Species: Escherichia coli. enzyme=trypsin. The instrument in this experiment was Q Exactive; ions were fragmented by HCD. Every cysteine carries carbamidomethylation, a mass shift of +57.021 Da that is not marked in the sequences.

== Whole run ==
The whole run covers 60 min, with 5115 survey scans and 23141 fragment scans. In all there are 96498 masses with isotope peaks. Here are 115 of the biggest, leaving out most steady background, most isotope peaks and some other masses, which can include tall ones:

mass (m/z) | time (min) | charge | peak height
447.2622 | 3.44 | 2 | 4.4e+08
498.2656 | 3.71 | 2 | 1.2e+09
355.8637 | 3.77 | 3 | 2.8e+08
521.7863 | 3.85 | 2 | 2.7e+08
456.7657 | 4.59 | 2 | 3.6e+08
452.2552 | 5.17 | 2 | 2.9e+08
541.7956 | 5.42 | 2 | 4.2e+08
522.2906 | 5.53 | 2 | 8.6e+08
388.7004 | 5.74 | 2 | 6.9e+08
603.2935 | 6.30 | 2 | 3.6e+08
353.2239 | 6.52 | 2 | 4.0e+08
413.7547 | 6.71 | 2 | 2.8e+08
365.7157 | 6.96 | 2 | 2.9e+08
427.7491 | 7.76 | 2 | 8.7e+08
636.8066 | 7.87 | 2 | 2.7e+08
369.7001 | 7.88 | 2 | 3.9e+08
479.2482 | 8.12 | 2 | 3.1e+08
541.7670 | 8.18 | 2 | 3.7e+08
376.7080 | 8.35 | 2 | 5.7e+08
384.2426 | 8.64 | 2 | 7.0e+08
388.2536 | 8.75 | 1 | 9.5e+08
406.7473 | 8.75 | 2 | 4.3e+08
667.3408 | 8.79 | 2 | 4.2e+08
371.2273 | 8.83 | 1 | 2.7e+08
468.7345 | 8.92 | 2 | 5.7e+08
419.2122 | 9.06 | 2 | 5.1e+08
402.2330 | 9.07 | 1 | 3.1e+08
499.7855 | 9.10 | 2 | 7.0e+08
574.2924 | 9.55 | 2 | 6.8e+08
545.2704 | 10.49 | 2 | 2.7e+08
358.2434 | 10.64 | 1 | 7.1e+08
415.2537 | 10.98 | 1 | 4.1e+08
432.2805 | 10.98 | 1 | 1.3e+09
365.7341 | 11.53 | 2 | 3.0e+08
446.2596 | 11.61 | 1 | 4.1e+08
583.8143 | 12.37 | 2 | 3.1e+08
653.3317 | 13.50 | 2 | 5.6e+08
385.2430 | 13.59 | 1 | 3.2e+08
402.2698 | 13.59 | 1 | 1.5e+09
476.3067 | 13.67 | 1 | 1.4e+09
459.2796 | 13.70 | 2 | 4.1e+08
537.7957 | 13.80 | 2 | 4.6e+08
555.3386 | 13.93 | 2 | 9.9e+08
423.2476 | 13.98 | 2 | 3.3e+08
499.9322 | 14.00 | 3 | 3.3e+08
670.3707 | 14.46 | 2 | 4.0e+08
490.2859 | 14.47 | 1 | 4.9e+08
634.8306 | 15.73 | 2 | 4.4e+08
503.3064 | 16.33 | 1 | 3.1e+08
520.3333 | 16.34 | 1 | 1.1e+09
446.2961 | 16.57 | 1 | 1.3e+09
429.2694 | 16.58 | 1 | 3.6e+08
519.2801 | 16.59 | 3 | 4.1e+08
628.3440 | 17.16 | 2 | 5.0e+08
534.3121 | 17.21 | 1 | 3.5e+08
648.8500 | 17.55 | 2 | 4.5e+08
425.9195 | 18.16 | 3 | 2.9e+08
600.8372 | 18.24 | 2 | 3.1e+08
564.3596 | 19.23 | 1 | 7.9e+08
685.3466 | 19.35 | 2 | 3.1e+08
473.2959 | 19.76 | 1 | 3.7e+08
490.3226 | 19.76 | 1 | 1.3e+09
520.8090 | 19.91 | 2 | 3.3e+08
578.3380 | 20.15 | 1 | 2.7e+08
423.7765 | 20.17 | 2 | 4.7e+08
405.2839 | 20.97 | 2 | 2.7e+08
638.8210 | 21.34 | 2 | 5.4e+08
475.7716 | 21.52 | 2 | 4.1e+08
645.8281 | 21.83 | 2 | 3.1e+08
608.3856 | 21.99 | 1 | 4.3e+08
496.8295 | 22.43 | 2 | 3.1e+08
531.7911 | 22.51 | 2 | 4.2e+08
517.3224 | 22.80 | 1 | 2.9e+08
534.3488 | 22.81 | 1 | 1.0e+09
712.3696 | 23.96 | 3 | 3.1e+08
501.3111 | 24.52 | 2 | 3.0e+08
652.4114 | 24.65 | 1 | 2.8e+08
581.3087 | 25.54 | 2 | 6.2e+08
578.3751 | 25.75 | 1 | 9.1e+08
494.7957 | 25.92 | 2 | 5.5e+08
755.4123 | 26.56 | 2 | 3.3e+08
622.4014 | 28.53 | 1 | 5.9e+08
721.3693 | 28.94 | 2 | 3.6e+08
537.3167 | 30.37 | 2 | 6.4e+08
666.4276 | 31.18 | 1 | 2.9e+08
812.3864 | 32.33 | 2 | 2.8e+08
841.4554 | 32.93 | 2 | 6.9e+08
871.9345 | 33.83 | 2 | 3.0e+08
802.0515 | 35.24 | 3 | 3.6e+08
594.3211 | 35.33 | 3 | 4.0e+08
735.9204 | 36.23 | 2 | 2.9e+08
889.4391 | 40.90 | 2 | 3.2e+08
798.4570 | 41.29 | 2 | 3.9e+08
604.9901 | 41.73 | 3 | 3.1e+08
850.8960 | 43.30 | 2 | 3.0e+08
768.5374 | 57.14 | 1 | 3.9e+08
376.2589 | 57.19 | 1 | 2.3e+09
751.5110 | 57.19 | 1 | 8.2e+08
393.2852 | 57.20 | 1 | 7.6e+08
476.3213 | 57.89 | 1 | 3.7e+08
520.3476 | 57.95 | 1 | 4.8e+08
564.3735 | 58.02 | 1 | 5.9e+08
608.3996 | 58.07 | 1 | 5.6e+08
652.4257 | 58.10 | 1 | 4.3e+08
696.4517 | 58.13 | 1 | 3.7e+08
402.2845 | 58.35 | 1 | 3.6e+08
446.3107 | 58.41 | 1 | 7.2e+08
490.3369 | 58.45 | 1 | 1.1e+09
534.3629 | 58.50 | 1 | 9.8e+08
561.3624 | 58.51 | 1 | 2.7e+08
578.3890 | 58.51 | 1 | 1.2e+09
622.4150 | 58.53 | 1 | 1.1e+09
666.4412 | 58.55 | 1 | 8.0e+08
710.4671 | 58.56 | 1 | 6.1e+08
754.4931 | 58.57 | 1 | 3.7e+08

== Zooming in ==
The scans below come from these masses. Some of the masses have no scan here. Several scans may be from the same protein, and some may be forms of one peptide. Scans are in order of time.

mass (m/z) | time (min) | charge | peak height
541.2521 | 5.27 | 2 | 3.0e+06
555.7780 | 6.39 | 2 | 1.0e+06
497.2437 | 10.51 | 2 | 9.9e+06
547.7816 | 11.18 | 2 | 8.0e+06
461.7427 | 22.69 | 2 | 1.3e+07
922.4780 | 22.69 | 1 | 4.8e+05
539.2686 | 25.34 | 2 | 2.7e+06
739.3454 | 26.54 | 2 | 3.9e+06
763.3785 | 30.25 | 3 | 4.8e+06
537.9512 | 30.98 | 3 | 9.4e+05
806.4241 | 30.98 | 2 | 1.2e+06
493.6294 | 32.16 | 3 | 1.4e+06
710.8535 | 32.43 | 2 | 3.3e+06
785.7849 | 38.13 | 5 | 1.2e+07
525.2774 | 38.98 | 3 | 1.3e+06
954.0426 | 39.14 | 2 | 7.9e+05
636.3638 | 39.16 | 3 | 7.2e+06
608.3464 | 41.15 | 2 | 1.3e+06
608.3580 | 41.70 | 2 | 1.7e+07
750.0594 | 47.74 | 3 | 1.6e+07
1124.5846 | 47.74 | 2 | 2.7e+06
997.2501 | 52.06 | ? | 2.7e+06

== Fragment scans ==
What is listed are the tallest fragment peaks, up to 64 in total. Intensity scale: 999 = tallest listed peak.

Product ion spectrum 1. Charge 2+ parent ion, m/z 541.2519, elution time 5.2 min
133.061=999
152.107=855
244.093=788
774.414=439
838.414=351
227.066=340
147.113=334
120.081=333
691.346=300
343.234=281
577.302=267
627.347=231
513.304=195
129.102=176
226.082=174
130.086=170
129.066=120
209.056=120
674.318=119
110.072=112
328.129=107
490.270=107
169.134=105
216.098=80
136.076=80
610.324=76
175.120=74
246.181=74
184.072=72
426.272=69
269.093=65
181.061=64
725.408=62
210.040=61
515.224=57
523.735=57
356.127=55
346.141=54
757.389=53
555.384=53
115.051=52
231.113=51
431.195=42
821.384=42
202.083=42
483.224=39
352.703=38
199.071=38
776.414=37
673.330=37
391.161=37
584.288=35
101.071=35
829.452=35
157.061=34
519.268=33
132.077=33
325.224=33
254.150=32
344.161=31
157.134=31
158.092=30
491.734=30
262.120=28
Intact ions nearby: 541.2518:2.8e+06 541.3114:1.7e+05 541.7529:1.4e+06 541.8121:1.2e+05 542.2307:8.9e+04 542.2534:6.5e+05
Potential peptides:
1) DQFNSM(ox)K(cr)K	99%
Fragment matches: y1 at 147.113, y2 at 343.234, y3 at 490.270, y4 at 577.302, y5 at 691.346, y6 at 838.414, b2 at 244.093, b3 at 391.161, y1-H2O at 129.102, y1-NH3 at 130.086, y2-H2O at 325.224, y3-CH4SO at 426.272, y4-CH4SO at 513.304, y5-CH4SO at 627.347, y5-H2O at 673.330, y5-NH3 at 674.318, y6-CH4SO at 774.414, y6-NH3 at 821.384, b2-H2O at 226.082, b2-NH3 at 227.066, a2 at 216.098, int NS-H2O at 184.072, int NS at 202.083, int FN at 262.120, int M(ox)K(cr) at 344.161, int SM(ox)K(cr) at 431.195, immonium Q at 101.071, immonium F at 120.081

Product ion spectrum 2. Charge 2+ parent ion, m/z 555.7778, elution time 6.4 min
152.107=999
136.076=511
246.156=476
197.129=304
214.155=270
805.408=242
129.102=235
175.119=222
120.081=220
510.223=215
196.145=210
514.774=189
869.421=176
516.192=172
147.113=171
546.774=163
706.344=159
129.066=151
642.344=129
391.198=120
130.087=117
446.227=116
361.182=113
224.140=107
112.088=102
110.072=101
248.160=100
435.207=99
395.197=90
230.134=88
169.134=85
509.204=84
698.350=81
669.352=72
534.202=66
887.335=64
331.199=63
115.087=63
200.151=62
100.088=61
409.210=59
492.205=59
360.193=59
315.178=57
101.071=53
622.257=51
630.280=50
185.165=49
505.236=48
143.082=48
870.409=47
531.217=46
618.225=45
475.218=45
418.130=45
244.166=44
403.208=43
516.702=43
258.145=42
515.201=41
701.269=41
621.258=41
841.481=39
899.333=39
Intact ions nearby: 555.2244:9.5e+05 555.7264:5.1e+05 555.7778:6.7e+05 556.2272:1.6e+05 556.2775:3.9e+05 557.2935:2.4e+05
Potential peptides:
1) QIYK(cr)DM(ox)TK	99%
Fragment matches: y1 at 147.113, y2 at 248.160, y3 at 395.197, y4 at 510.223, y5 at 706.344, y6 2+ at 435.207, y1-H2O at 129.102, y1-NH3 at 130.087, y3-CH4SO at 331.199, y4-CH4SO at 446.227, y5-CH4SO at 642.344, y6-CH4SO at 805.408, y6-CH4SO 2+ at 403.208, b2-H2O at 224.140, b5-H2O at 698.350, a1 at 101.071, a2 at 214.155, p-H2O 2+ at 546.774, int YK(cr)D at 475.218, int YK(cr)DM(ox) at 622.257, immonium Y at 136.076

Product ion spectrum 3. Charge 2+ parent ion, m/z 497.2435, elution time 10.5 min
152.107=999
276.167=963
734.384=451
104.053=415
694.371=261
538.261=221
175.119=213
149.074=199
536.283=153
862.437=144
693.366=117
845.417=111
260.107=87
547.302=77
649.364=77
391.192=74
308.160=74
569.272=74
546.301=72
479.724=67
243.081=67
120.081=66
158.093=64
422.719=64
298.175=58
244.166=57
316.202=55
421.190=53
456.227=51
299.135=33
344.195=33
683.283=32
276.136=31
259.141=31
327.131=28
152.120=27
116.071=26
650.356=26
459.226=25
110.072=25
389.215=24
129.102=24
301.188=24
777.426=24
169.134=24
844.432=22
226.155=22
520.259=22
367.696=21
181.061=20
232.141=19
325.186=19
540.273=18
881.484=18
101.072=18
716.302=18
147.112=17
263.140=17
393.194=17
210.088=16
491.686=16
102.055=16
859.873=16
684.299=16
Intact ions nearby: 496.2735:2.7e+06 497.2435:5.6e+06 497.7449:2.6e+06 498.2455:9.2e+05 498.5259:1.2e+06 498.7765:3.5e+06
Potential peptides:
1) MQK(cr)FDTR	99%
Fragment matches: y1 at 175.119, y2 at 276.167, y3 at 391.192, y4 at 538.261, y5 at 734.384, y5 2+ at 367.696, y6 at 862.437, b2 at 260.107, b3 at 456.227, y1-NH3 at 158.093, y2-NH3 at 259.141, y4-H2O at 520.259, y6-H2O at 844.432, y6-NH3 at 845.417, y6-H2O 2+ at 422.719, b2-NH3 at 243.081, int K(cr)F-CO at 316.202, int QK(cr) at 325.186, int K(cr)F at 344.195, int K(cr)FD at 459.226, immonium Q at 101.072, immonium M at 104.053, immonium F at 120.081

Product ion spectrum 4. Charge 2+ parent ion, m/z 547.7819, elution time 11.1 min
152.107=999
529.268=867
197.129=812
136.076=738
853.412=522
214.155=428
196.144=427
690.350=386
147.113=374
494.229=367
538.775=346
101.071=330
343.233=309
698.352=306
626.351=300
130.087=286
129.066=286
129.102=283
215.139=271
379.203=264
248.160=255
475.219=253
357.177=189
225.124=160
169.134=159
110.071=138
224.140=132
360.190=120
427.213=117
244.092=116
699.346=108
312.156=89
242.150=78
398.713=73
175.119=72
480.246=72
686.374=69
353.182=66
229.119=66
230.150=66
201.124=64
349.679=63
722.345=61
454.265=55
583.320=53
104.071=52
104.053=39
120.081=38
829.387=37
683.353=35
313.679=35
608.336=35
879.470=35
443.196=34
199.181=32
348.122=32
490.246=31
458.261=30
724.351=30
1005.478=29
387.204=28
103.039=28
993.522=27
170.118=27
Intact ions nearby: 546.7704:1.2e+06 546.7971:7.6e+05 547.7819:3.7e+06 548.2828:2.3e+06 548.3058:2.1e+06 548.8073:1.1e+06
Relative to scan 2, the neutral mass is about 15.99 Da lighter. The peaks in common include that scan's y1 and y2. Shifted by that mass, divided by the ion's charge: that scan's y3 to 379.203, y4 to 494.229, y5 to 690.350, y6 2+ to 427.213.
Potential peptides:
1) QIYK(cr)DMTK	99%
Fragment matches: y1 at 147.113, y2 at 248.160, y3 at 379.203, y4 at 494.229, y5 at 690.350, y6 at 853.412, y6 2+ at 427.213, b2 at 242.150, y1-H2O at 129.102, y1-NH3 at 130.087, y2-H2O at 230.150, b2-H2O at 224.140, b2-NH3 at 225.124, b3-H2O at 387.204, b4-H2O at 583.320, b5-H2O at 698.352, b5-H2O 2+ at 349.679, b6-H2O at 829.387, a1 at 101.071, a2 at 214.155, p-H2O 2+ at 538.775, int K(cr)D at 312.156, int DMT at 348.122, int YK(cr) at 360.190, int K(cr)DM at 443.196, int YK(cr)D at 475.219, immonium M at 104.053, immonium Y at 136.076

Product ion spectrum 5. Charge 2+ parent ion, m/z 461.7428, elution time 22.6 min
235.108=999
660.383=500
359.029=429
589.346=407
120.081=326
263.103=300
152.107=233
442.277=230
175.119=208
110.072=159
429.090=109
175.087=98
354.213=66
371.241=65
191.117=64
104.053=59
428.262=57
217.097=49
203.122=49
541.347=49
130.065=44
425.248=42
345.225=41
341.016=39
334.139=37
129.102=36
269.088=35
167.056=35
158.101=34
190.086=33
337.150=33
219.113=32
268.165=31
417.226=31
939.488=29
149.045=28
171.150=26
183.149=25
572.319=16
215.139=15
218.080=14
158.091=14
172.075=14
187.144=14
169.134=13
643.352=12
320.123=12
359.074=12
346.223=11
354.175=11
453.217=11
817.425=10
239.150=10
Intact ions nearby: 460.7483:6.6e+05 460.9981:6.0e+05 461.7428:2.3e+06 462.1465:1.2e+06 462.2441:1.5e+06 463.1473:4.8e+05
Potential peptides:
1) DFAFAK(cr)R	99%
Fragment matches: y1 at 175.119, y2 at 371.241, y3 at 442.277, y4 at 589.346, y5 at 660.383, b2 at 263.103, b3 at 334.139, y1-NH3 at 158.091, y2-NH3 at 354.213, y3-NH3 at 425.248, y4-NH3 at 572.319, y5-NH3 at 643.352, a2 at 235.108, int FA-CO at 191.117, int FA at 219.113, int AK(cr) at 268.165, immonium F at 120.081

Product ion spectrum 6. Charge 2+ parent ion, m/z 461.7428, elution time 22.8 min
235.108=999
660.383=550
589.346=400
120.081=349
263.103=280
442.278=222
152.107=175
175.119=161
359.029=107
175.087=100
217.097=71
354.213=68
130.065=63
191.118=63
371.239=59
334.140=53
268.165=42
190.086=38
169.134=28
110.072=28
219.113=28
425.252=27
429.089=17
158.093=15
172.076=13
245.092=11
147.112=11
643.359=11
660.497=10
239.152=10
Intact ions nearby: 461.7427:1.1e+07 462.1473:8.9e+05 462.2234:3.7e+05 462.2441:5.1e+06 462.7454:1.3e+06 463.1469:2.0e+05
The same precursor as scan 5 and at about the same time. The peaks in common include scan 5's b2, b3, y1, y2, y3, y4 and y5.
Potential peptides:
1) DFAFAK(cr)R	99%
Fragment matches: y1 at 175.119, y2 at 371.239, y3 at 442.278, y4 at 589.346, y5 at 660.383, b2 at 263.103, b3 at 334.140, y1-NH3 at 158.093, y2-NH3 at 354.213, y3-NH3 at 425.252, y5-NH3 at 643.359, b2-H2O at 245.092, a2 at 235.108, int FA-CO at 191.118, int FA at 219.113, int AK(cr) at 268.165, immonium F at 120.081

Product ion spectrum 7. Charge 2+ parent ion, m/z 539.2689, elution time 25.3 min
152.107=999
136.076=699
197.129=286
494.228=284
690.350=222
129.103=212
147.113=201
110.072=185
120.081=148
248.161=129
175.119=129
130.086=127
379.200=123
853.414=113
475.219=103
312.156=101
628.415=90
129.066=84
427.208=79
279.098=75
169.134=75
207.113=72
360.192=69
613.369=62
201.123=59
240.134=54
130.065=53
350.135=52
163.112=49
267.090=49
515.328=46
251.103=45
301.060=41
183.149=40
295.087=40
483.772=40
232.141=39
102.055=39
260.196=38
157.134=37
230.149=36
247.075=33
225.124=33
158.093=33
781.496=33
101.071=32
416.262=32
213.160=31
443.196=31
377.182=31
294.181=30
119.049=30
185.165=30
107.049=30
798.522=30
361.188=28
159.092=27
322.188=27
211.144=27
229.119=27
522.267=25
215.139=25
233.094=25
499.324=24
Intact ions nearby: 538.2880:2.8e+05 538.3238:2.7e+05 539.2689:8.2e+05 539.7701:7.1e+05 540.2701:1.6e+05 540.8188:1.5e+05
Against scan 4, the neutral mass is about 17.03 Da lighter. Recurring here: scan 4's y1, y2, y3, y4, y5, y6 and y6 2+. Shifted by that mass: that scan's b2 to 225.124.
Potential peptides:
1) (pyro)-QIYK(cr)DMTK	99%
Fragment matches: y1 at 147.113, y2 at 248.161, y3 at 379.200, y4 at 494.228, y5 at 690.350, y6 at 853.414, y6 2+ at 427.208, b2 at 225.124, y1-H2O at 129.103, y1-NH3 at 130.086, y2-H2O at 230.149, y3-H2O at 361.188, b2-H2O at 207.113, a2 at 197.129, a3 at 360.192, int MT at 233.094, int DM at 247.075, int K(cr)D at 312.156, int K(cr)DM at 443.196, int YK(cr)D at 475.219, immonium Q at 101.071, immonium Y at 136.076

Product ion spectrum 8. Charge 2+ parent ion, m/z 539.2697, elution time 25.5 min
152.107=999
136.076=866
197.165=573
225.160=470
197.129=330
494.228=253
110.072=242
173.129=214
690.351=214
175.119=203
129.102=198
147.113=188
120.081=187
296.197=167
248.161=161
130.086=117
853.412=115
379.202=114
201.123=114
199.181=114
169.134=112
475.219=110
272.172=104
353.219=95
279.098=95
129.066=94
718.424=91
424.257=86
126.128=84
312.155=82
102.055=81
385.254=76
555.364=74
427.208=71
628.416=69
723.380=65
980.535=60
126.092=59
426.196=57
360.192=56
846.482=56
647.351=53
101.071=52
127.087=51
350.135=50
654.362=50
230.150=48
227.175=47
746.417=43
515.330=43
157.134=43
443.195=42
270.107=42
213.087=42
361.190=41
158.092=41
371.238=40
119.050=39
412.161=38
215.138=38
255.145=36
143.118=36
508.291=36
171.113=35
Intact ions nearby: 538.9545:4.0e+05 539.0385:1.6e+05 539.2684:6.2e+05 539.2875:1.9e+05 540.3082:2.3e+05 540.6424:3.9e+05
Same precursor as scan 7 and at about the same time. Recurring here: that scan's y1, y2, y3, y4, y5, y6 and y6 2+.
Potential peptides:
1) (pyro)-QIYK(cr)DMTK	99%
Fragment matches: y1 at 147.113, y2 at 248.161, y3 at 379.202, y4 at 494.228, y5 at 690.351, y6 at 853.412, y6 2+ at 427.208, y1-H2O at 129.102, y1-NH3 at 130.086, y2-H2O at 230.150, y3-H2O at 361.190, a2 at 197.129, a3 at 360.192, int K(cr)DM at 443.195, int YK(cr)D at 475.219, immonium Q at 101.071, immonium Y at 136.076

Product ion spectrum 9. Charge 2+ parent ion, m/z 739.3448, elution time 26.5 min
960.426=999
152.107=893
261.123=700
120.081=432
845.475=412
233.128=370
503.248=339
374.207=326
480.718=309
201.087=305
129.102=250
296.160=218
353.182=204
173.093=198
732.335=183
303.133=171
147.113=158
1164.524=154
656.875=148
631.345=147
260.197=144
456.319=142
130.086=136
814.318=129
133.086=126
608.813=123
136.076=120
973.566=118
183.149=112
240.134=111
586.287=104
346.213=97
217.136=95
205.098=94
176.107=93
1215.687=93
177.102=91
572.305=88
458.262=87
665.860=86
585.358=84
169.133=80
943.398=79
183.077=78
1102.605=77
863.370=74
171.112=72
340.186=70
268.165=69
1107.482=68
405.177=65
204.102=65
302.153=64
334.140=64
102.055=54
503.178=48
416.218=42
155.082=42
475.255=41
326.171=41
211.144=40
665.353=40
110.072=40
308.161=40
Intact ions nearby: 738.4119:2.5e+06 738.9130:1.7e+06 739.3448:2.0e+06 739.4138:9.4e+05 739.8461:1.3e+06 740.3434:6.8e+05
Potential peptides:
1) EALGFPMCNK(cr)DK	99%
Fragment matches: y1 at 147.113, y3 at 458.262, y4 at 572.305, y5 at 732.335, y6 at 863.370, y7 at 960.426, y7 2+ at 480.718, y8 at 1107.482, y9 at 1164.524, b2 at 201.087, y1-H2O at 129.102, y1-NH3 at 130.086, y7-NH3 at 943.398, b2-H2O at 183.077, b3-H2O at 296.160, b4-H2O at 353.182, a1 at 102.055, a2 at 173.093, int GFP at 302.153, int PMCN at 503.178, int PMCNK(cr)D at 814.318, immonium F at 120.081

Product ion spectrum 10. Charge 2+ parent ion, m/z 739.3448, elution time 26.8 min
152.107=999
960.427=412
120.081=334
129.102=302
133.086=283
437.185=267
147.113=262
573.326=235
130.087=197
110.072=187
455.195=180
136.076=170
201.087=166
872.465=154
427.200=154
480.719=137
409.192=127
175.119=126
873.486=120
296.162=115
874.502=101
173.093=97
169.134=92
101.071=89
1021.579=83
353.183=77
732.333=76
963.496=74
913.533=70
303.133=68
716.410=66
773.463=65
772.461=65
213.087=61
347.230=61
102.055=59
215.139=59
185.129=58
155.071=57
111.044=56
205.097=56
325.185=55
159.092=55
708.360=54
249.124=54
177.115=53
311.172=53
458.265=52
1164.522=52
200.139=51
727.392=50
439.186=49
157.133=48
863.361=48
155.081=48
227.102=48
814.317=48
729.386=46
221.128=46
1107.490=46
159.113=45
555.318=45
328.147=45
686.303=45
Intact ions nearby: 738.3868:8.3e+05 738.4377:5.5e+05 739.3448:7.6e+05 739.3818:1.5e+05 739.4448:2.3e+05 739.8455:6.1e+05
The same precursor as scan 9 and at about the same time. The peaks in common include scan 9's y1, y3, y5, y6, y7, y7 2+, y8 and y9.
Potential peptides:
1) EALGFPMCNK(cr)DK	99%
Fragment matches: y1 at 147.113, y3 at 458.265, y5 at 732.333, y6 at 863.361, y7 at 960.427, y7 2+ at 480.719, y8 at 1107.490, y9 at 1164.522, b2 at 201.087, y1-H2O at 129.102, y1-NH3 at 130.087, b3-H2O at 296.162, b4-H2O at 353.183, a1 at 102.055, a2 at 173.093, immonium F at 120.081

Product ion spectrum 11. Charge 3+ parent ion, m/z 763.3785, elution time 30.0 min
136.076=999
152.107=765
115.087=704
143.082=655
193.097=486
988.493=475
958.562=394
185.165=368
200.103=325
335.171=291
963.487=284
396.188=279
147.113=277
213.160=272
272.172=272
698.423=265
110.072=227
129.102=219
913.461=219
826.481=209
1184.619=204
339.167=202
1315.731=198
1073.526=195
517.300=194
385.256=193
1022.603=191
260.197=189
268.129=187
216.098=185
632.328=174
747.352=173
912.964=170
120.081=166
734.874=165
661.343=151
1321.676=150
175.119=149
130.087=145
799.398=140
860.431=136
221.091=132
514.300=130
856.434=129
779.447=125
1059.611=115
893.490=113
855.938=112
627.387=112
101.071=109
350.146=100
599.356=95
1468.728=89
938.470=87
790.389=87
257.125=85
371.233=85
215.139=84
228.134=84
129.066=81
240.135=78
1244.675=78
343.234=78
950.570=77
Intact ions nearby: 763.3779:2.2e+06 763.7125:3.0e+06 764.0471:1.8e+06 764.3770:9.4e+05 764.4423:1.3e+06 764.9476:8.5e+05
Potential peptides:
1) AAGYTNIEFHK(cr)GALDDEQLK	99%
Fragment matches: y1 at 147.113, y2 at 260.197, y4 at 517.300, y5 at 632.328, y6 at 747.352, y7 at 860.431, y9 at 988.493, y10 at 1184.619, y11 at 1321.676, y11 2+ at 661.343, y12 at 1468.728, y12 2+ at 734.874, y13 2+ at 799.398, y14 2+ at 855.938, y15 2+ at 912.964, y16 2+ at 963.487, y18 2+ at 1073.526, b2 at 143.082, b3 at 200.103, y1-H2O at 129.102, y1-NH3 at 130.087, y3-NH3 at 371.233, y8-H2O at 913.461, y13-H2O 2+ at 790.389, a2 at 115.087, int AG at 129.066, int GY-CO at 193.097, int TN at 216.098, int GY at 221.091, int NI at 228.134, immonium Q at 101.071, immonium H at 110.072, immonium F at 120.081, immonium Y at 136.076, y14 2+ M+1 at 856.434

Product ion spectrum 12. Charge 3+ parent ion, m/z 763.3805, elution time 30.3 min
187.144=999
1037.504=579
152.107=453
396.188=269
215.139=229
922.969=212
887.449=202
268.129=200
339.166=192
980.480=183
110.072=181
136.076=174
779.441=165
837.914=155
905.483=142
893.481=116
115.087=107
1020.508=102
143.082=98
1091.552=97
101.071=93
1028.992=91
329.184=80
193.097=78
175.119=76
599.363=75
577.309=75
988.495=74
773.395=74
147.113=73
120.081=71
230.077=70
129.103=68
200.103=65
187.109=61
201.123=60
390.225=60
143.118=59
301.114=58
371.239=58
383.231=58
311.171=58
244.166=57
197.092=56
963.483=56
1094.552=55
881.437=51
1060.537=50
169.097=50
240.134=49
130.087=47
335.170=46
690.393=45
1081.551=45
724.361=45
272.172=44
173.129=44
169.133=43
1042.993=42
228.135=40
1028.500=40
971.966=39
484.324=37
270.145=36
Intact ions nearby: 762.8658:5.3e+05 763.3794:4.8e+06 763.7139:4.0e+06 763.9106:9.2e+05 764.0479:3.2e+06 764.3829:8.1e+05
Same precursor as scan 11 and at about the same time. The peaks in common include that scan's b2, b3, y1, y9 and y16 2+.
Potential peptides:
1) AAGYTNIEFHK(cr)GALDDEQLK	85%
2) another sequence or form	15%
Fragment matches: y1 at 147.113, y9 at 988.495, y16 2+ at 963.483, b2 at 143.082, b3 at 200.103, y1-H2O at 129.103, y1-NH3 at 130.087, a2 at 115.087, immonium Q at 101.071, immonium H at 110.072, immonium F at 120.081, immonium Y at 136.076

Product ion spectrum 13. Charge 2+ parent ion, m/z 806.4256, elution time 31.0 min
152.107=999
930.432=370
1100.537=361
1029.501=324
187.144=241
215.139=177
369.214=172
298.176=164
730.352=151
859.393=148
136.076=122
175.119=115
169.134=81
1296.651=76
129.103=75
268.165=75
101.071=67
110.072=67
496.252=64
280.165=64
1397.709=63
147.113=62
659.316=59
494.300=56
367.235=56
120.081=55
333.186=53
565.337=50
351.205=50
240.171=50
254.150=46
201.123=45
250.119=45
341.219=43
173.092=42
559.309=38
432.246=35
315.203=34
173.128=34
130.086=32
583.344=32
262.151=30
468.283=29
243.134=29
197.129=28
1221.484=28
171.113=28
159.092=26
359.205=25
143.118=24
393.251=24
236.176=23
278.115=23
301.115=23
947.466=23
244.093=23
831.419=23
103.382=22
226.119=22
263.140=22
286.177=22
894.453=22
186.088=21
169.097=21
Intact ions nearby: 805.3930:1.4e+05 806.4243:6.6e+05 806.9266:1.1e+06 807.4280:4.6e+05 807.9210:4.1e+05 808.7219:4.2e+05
Potential peptides:
1) TLTK(cr)AVAEAYYASR	99%
Fragment matches: y1 at 175.119, y2 at 262.151, y3 at 333.186, y4 at 496.252, y5 at 659.316, y6 at 730.352, y7 at 859.393, y8 at 930.432, y9 at 1029.501, y10 at 1100.537, y11 at 1296.651, y12 at 1397.709, b2 at 215.139, b5 at 583.344, b2-H2O at 197.129, b3-H2O at 298.176, b4-H2O at 494.300, b5-H2O at 565.337, a2 at 187.144, int AV-CO at 143.118, int AV at 171.113, int K(cr)A-CO at 240.171, int K(cr)A at 268.165, int TK(cr)A-H2O at 351.205, int K(cr)AV at 367.235, int TK(cr)A at 369.214, int TK(cr)AV at 468.283, immonium Y at 136.076

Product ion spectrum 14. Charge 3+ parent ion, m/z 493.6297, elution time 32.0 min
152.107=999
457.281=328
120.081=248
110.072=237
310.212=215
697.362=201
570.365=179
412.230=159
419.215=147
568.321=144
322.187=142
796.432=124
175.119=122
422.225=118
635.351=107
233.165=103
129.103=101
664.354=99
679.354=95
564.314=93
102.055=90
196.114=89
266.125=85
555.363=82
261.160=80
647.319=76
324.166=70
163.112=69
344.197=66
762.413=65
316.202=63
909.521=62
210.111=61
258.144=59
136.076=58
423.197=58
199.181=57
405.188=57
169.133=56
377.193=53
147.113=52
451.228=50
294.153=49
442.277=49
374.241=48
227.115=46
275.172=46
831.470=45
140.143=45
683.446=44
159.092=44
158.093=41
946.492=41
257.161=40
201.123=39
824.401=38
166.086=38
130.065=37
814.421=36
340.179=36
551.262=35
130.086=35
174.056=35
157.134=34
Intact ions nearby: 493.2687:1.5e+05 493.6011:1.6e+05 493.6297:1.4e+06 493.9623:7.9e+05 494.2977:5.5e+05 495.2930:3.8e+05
Potential peptides:
1) IK(cr)FLLVEGVHQK	99%
Fragment matches: y1 at 147.113, y2 at 275.172, y3 at 412.230, y5 at 568.321, y6 at 697.362, y7 at 796.432, y8 at 909.521, b2 at 310.212, b3 at 457.281, b4 at 570.365, b5 at 683.446, y1-H2O at 129.103, y1-NH3 at 130.086, y2-H2O at 257.161, y2-NH3 at 258.144, y6-H2O at 679.354, y6-H2O 2+ at 340.179, int FLL at 374.241, int EGVH at 423.197, immonium E at 102.055, immonium H at 110.072, immonium F at 120.081

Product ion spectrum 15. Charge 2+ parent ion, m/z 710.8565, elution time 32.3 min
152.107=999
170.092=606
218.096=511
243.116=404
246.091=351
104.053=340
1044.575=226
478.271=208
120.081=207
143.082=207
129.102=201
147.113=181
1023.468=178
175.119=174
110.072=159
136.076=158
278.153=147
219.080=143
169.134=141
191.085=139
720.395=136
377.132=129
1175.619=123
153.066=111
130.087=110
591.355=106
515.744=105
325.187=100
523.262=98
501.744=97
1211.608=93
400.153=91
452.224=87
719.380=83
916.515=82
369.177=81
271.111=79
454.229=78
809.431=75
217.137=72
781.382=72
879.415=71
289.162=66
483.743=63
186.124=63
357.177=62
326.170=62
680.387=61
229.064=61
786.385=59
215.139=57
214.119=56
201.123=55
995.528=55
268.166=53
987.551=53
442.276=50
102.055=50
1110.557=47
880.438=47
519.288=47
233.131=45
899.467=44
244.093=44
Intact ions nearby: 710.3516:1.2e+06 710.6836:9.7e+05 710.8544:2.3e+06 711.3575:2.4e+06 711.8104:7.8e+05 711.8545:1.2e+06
Potential peptides:
1) NMMGAK(cr)EISLMK	90%
Fragment matches: y1 at 147.113, y2 at 278.153, y4 at 478.271, y5 at 591.355, y6 at 720.395, y7 at 916.515, y8 at 987.551, y9 at 1044.575, y10 at 1175.619, b2 at 246.091, b3 at 377.132, b9 2+ at 515.744, y1-H2O at 129.102, y1-NH3 at 130.087, b2-NH3 at 229.064, a2 at 218.096, int GAK(cr) at 325.187, int GAK(cr)E at 454.229, immonium E at 102.055, immonium M at 104.053

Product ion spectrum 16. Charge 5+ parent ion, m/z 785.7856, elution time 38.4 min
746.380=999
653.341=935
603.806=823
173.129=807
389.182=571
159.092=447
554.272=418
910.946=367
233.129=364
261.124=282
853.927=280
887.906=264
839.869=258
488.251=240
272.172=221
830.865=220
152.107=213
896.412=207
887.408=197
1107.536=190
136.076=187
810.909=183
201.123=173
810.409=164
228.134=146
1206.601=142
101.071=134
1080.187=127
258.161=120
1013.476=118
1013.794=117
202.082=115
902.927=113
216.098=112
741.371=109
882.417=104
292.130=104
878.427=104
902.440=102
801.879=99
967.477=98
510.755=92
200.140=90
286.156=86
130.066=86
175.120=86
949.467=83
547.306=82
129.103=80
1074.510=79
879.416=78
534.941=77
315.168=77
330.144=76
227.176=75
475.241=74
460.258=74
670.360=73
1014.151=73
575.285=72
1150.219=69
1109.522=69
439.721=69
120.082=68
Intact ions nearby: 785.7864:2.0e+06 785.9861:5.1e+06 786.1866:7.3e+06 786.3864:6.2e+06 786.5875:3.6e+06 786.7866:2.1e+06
Potential peptides: not identified

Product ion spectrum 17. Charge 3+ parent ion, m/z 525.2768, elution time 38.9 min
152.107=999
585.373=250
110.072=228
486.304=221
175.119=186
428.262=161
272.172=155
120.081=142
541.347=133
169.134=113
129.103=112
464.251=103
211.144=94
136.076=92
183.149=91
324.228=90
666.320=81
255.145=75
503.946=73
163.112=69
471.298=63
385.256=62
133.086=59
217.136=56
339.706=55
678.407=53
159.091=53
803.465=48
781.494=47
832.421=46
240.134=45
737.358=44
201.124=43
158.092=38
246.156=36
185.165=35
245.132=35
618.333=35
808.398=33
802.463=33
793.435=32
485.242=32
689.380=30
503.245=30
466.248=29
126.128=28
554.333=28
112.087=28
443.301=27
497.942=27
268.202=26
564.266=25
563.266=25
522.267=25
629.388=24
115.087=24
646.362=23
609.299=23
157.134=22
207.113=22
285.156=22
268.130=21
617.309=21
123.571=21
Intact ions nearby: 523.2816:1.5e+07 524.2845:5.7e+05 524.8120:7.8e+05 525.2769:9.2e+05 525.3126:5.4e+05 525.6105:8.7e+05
Potential peptides:
1) GVWNK(cr)LAAGSFEAR	99%
Fragment matches: y1 at 175.119, y2 at 246.156, y4 at 522.267, y5 at 609.299, y6 at 666.320, y7 at 737.358, y8 at 808.398, y1-NH3 at 158.092, a2 at 129.103, immonium R-NH3 at 112.087, immonium F at 120.081, immonium W at 159.091

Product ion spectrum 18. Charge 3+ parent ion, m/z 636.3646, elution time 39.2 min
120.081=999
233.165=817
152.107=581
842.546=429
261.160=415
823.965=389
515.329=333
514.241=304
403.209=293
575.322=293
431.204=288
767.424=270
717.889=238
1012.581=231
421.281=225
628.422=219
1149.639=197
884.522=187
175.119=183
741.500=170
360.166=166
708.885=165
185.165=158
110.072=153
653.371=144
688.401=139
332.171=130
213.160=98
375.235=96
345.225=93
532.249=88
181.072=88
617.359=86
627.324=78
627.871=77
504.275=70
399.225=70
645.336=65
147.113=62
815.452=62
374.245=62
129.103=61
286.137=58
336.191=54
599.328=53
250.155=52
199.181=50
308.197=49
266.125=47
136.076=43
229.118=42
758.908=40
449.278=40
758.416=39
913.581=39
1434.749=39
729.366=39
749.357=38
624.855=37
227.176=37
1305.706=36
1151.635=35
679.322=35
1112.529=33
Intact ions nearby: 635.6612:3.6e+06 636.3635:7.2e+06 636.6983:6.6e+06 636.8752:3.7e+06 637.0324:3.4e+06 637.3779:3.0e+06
Potential peptides:
1) FLLVEGVHQK(cr)ALESLR	99%
Fragment matches: y1 at 175.119, y3 at 375.235, y4 at 504.275, y5 at 617.359, y6 at 688.401, y7 at 884.522, y8 at 1012.581, y9 at 1149.639, y9 2+ at 575.322, y10 2+ at 624.855, y11 2+ at 653.371, y12 2+ at 717.889, y13 2+ at 767.424, y14 2+ at 823.965, b2 at 261.160, b3 at 374.245, y6-NH3 2+ at 336.191, y12-H2O 2+ at 708.885, y13-NH3 2+ at 758.908, y14-NH3 2+ at 815.452, b13-NH3 2+ at 758.416, a2 at 233.165, int LV-CO at 185.165, int LL-CO at 199.181, int LV at 213.160, int LL at 227.176, int VE at 229.118, int HQ at 266.125, int VEG at 286.137, int LVEG at 399.225, immonium H at 110.072, immonium F at 120.081

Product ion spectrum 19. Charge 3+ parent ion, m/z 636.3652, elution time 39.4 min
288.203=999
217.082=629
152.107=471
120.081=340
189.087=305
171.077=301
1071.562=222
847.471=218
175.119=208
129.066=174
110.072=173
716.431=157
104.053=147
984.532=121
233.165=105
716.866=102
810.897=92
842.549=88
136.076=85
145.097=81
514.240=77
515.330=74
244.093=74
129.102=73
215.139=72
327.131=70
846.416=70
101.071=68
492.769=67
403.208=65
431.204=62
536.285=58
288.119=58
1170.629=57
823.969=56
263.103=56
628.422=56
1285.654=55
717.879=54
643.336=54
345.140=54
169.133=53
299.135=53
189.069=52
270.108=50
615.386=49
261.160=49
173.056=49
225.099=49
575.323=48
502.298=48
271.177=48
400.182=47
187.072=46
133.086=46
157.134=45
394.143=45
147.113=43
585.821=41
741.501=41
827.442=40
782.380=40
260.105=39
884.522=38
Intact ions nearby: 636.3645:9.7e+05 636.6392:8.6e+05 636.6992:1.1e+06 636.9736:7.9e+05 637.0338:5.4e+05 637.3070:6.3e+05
The same precursor as scan 18 and at about the same time. Recurring here: scan 18's b2, y1, y7, y9 2+ and y14 2+.
Potential peptides:
1) FLLVEGVHQK(cr)ALESLR	90%
Fragment matches: y1 at 175.119, y2 at 288.203, y7 at 884.522, y9 2+ at 575.323, y14 2+ at 823.969, b2 at 261.160, y2-NH3 at 271.177, a2 at 233.165, immonium Q at 101.071, immonium H at 110.072, immonium F at 120.081
Likely co-fragmented peptide: TDAGMFDVSHMTIVDLR [z=3] - b2 at 217.082, b3 at 288.119, b4 at 345.140, y4 at 502.298, y5 at 615.386, y6 at 716.431, y7 at 847.471, y8 at 984.532, y9 at 1071.562, y10 at 1170.629, y11 at 1285.654

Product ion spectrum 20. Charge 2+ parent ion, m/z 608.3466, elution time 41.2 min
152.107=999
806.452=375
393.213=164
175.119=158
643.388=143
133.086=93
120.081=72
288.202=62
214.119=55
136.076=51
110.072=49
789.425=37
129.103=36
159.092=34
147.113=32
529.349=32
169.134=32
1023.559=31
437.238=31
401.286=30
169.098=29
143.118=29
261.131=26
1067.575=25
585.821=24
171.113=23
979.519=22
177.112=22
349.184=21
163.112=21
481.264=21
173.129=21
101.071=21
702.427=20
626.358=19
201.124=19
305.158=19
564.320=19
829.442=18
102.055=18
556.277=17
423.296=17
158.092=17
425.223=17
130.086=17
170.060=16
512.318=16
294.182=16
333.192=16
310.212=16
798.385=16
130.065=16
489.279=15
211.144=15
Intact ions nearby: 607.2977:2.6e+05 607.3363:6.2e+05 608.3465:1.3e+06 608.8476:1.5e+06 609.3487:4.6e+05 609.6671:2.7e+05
Potential peptides: unknown

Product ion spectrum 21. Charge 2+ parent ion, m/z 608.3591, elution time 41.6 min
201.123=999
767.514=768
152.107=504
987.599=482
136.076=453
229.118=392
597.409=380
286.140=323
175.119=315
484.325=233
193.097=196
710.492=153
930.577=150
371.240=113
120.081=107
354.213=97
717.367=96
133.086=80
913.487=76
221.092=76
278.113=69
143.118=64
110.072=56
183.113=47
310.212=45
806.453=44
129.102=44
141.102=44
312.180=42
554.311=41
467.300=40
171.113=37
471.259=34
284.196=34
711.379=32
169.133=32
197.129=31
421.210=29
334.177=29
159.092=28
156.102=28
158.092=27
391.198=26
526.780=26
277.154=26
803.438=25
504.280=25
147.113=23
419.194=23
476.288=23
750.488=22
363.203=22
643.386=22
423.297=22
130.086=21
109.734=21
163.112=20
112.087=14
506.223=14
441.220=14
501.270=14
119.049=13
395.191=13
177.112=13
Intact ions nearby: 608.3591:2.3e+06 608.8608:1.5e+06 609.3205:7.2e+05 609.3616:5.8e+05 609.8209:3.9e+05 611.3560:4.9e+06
Potential peptides:
1) DLGYGLLLK(cr)R	99%
Fragment matches: y1 at 175.119, y2 at 371.240, y3 at 484.325, y4 at 597.409, y5 at 710.492, y6 at 767.514, y7 at 930.577, y8 at 987.599, b2 at 229.118, b3 at 286.140, b5 at 506.223, y1-NH3 at 158.092, y2-NH3 at 354.213, y3-NH3 at 467.300, y6-NH3 at 750.488, a2 at 201.123, int LG-CO at 143.118, int LG at 171.113, int GY-CO at 193.097, int GY at 221.092, int GYG at 278.113, int GLL at 284.196, int LK(cr) at 310.212, int LGY at 334.177, int LGYG at 391.198, int LLK(cr) at 423.297, immonium R-NH3 at 112.087, immonium Y at 136.076

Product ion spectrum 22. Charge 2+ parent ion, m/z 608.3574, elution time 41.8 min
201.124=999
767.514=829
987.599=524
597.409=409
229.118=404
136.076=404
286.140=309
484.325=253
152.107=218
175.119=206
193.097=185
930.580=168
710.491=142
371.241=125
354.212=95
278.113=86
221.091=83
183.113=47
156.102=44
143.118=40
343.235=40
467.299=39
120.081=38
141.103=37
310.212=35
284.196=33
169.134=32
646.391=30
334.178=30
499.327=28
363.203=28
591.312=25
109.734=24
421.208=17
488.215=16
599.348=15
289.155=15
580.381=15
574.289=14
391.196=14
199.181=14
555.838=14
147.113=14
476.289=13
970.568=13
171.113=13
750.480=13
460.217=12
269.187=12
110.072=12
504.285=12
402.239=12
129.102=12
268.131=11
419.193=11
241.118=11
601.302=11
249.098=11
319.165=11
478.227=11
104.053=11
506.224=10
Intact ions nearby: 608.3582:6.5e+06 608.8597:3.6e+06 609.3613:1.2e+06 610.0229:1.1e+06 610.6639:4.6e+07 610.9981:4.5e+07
Same precursor as scan 21 and at about the same time. Recurring here: that scan's y1, y2, y3, y4, y5, y6, y7 and y8.
Potential peptides:
1) DLGYGLLLK(cr)R	99%
Fragment matches: y1 at 175.119, y2 at 371.241, y3 at 484.325, y4 at 597.409, y5 at 710.491, y6 at 767.514, y7 at 930.580, y8 at 987.599, b2 at 229.118, b3 at 286.140, b5 at 506.224, y2-NH3 at 354.212, y3-NH3 at 467.299, y4-NH3 at 580.381, y8-NH3 at 970.568, b3-H2O at 268.131, b5-H2O at 488.215, b6-H2O at 601.302, a2 at 201.124, a5 at 478.227, p-H2O 2+ at 599.348, int LG-CO at 143.118, int LG at 171.113, int GY-CO at 193.097, int GY at 221.091, int GYG at 278.113, int GLL at 284.196, int LK(cr) at 310.212, int LGY at 334.178, int LGYG at 391.196, immonium Y at 136.076

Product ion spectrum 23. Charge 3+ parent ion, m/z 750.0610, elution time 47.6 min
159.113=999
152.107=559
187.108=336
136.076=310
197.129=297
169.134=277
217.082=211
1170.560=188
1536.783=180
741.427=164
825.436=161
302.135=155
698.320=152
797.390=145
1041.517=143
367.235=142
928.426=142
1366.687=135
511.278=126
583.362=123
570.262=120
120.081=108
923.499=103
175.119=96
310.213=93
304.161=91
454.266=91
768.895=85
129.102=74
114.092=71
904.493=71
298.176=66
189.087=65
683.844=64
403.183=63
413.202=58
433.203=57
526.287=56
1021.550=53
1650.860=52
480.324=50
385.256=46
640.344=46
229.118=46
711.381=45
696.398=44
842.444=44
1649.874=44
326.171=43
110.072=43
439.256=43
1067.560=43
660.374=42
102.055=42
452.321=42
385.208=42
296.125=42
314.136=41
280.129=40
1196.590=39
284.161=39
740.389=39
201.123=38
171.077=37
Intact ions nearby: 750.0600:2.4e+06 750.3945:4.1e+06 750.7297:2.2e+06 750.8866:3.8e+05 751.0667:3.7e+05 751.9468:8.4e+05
Potential peptides:
1) SVDTPVIGLK(cr)ELMVQHEER	99%
Fragment matches: y1 at 175.119, y2 at 304.161, y3 at 433.203, y4 at 570.262, y5 at 698.320, y6 at 797.390, y7 at 928.426, y8 at 1041.517, y9 at 1170.560, y10 at 1366.687, y10 2+ at 683.844, y11 2+ at 740.389, y12 at 1536.783, y12 2+ at 768.895, y13 at 1649.874, y13 2+ at 825.436, y15 2+ at 923.499, b2 at 187.108, b3 at 302.135, b4 at 403.183, a2 at 159.113, int PV-CO at 169.134, int DT-CO at 189.087, int PV at 197.129, int DT at 217.082, int DTP-H2O at 296.125, int TPV at 298.176, int LK(cr) at 310.213, int DTP at 314.136, int K(cr)E at 326.171, int GLK(cr) at 367.235, int VDTP at 413.202, int LK(cr)E at 439.256, immonium E at 102.055, immonium H at 110.072

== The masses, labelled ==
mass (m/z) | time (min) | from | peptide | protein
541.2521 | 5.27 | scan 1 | DQFNSM(ox)K(cr)K | cydA
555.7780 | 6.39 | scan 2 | QIYK(cr)DM(ox)TK | cydA
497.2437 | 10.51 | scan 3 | MQK(cr)FDTR | glyQ
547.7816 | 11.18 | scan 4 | QIYK(cr)DMTK | cydA
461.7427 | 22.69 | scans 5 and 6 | DFAFAK(cr)R | cydA
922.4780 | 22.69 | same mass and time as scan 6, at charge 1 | DFAFAK(cr)R | cydA
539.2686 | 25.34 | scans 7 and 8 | (pyro)-QIYK(cr)DMTK | cydA
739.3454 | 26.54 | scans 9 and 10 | EALGFPMCNK(cr)DK | glyQ
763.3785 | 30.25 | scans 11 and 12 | AAGYTNIEFHK(cr)GALDDEQLK | serA
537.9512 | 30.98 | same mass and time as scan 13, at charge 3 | TLTK(cr)AVAEAYYASR | glyQ
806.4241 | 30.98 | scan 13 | TLTK(cr)AVAEAYYASR | glyQ
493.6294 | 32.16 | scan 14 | IK(cr)FLLVEGVHQK | serA
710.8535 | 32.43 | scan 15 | NMMGAK(cr)EISLMK | serA
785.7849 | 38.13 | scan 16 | no label | -
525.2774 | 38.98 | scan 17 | GVWNK(cr)LAAGSFEAR | serA
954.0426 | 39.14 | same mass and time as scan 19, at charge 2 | FLLVEGVHQK(cr)ALESLR | serA
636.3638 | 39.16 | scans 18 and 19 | FLLVEGVHQK(cr)ALESLR | serA
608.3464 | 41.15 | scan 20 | no label | -
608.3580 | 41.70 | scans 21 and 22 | DLGYGLLLK(cr)R | cydA
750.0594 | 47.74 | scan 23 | SVDTPVIGLK(cr)ELMVQHEER | cydA
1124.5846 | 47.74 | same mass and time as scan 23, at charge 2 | SVDTPVIGLK(cr)ELMVQHEER | cydA
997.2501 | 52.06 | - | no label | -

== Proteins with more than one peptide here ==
- Scans 1, 2, 4, 5, 6, 7, 8, 21, 22 and 23: 5 peptides of Cytochrome bd-I ubiquinol oxidase subunit 1 (cydA, P0ABJ9). These scans cover residues 46-53, 212-218, 299-317 and 342-359 of its 522 residues.
- Scans 3, 9, 10 and 13: 3 peptides of Glycine--tRNA ligase alpha subunit (glyQ, P67026). These scans cover residues 1-7 and 278-303 of its 303 residues.
- Scans 11, 12, 14, 15, 17, 18 and 19: 5 peptides of D-3-phosphoglycerate dehydrogenase (serA, P0A9T2). These scans cover residues 11-48, 137-150 and 219-230 of its 410 residues.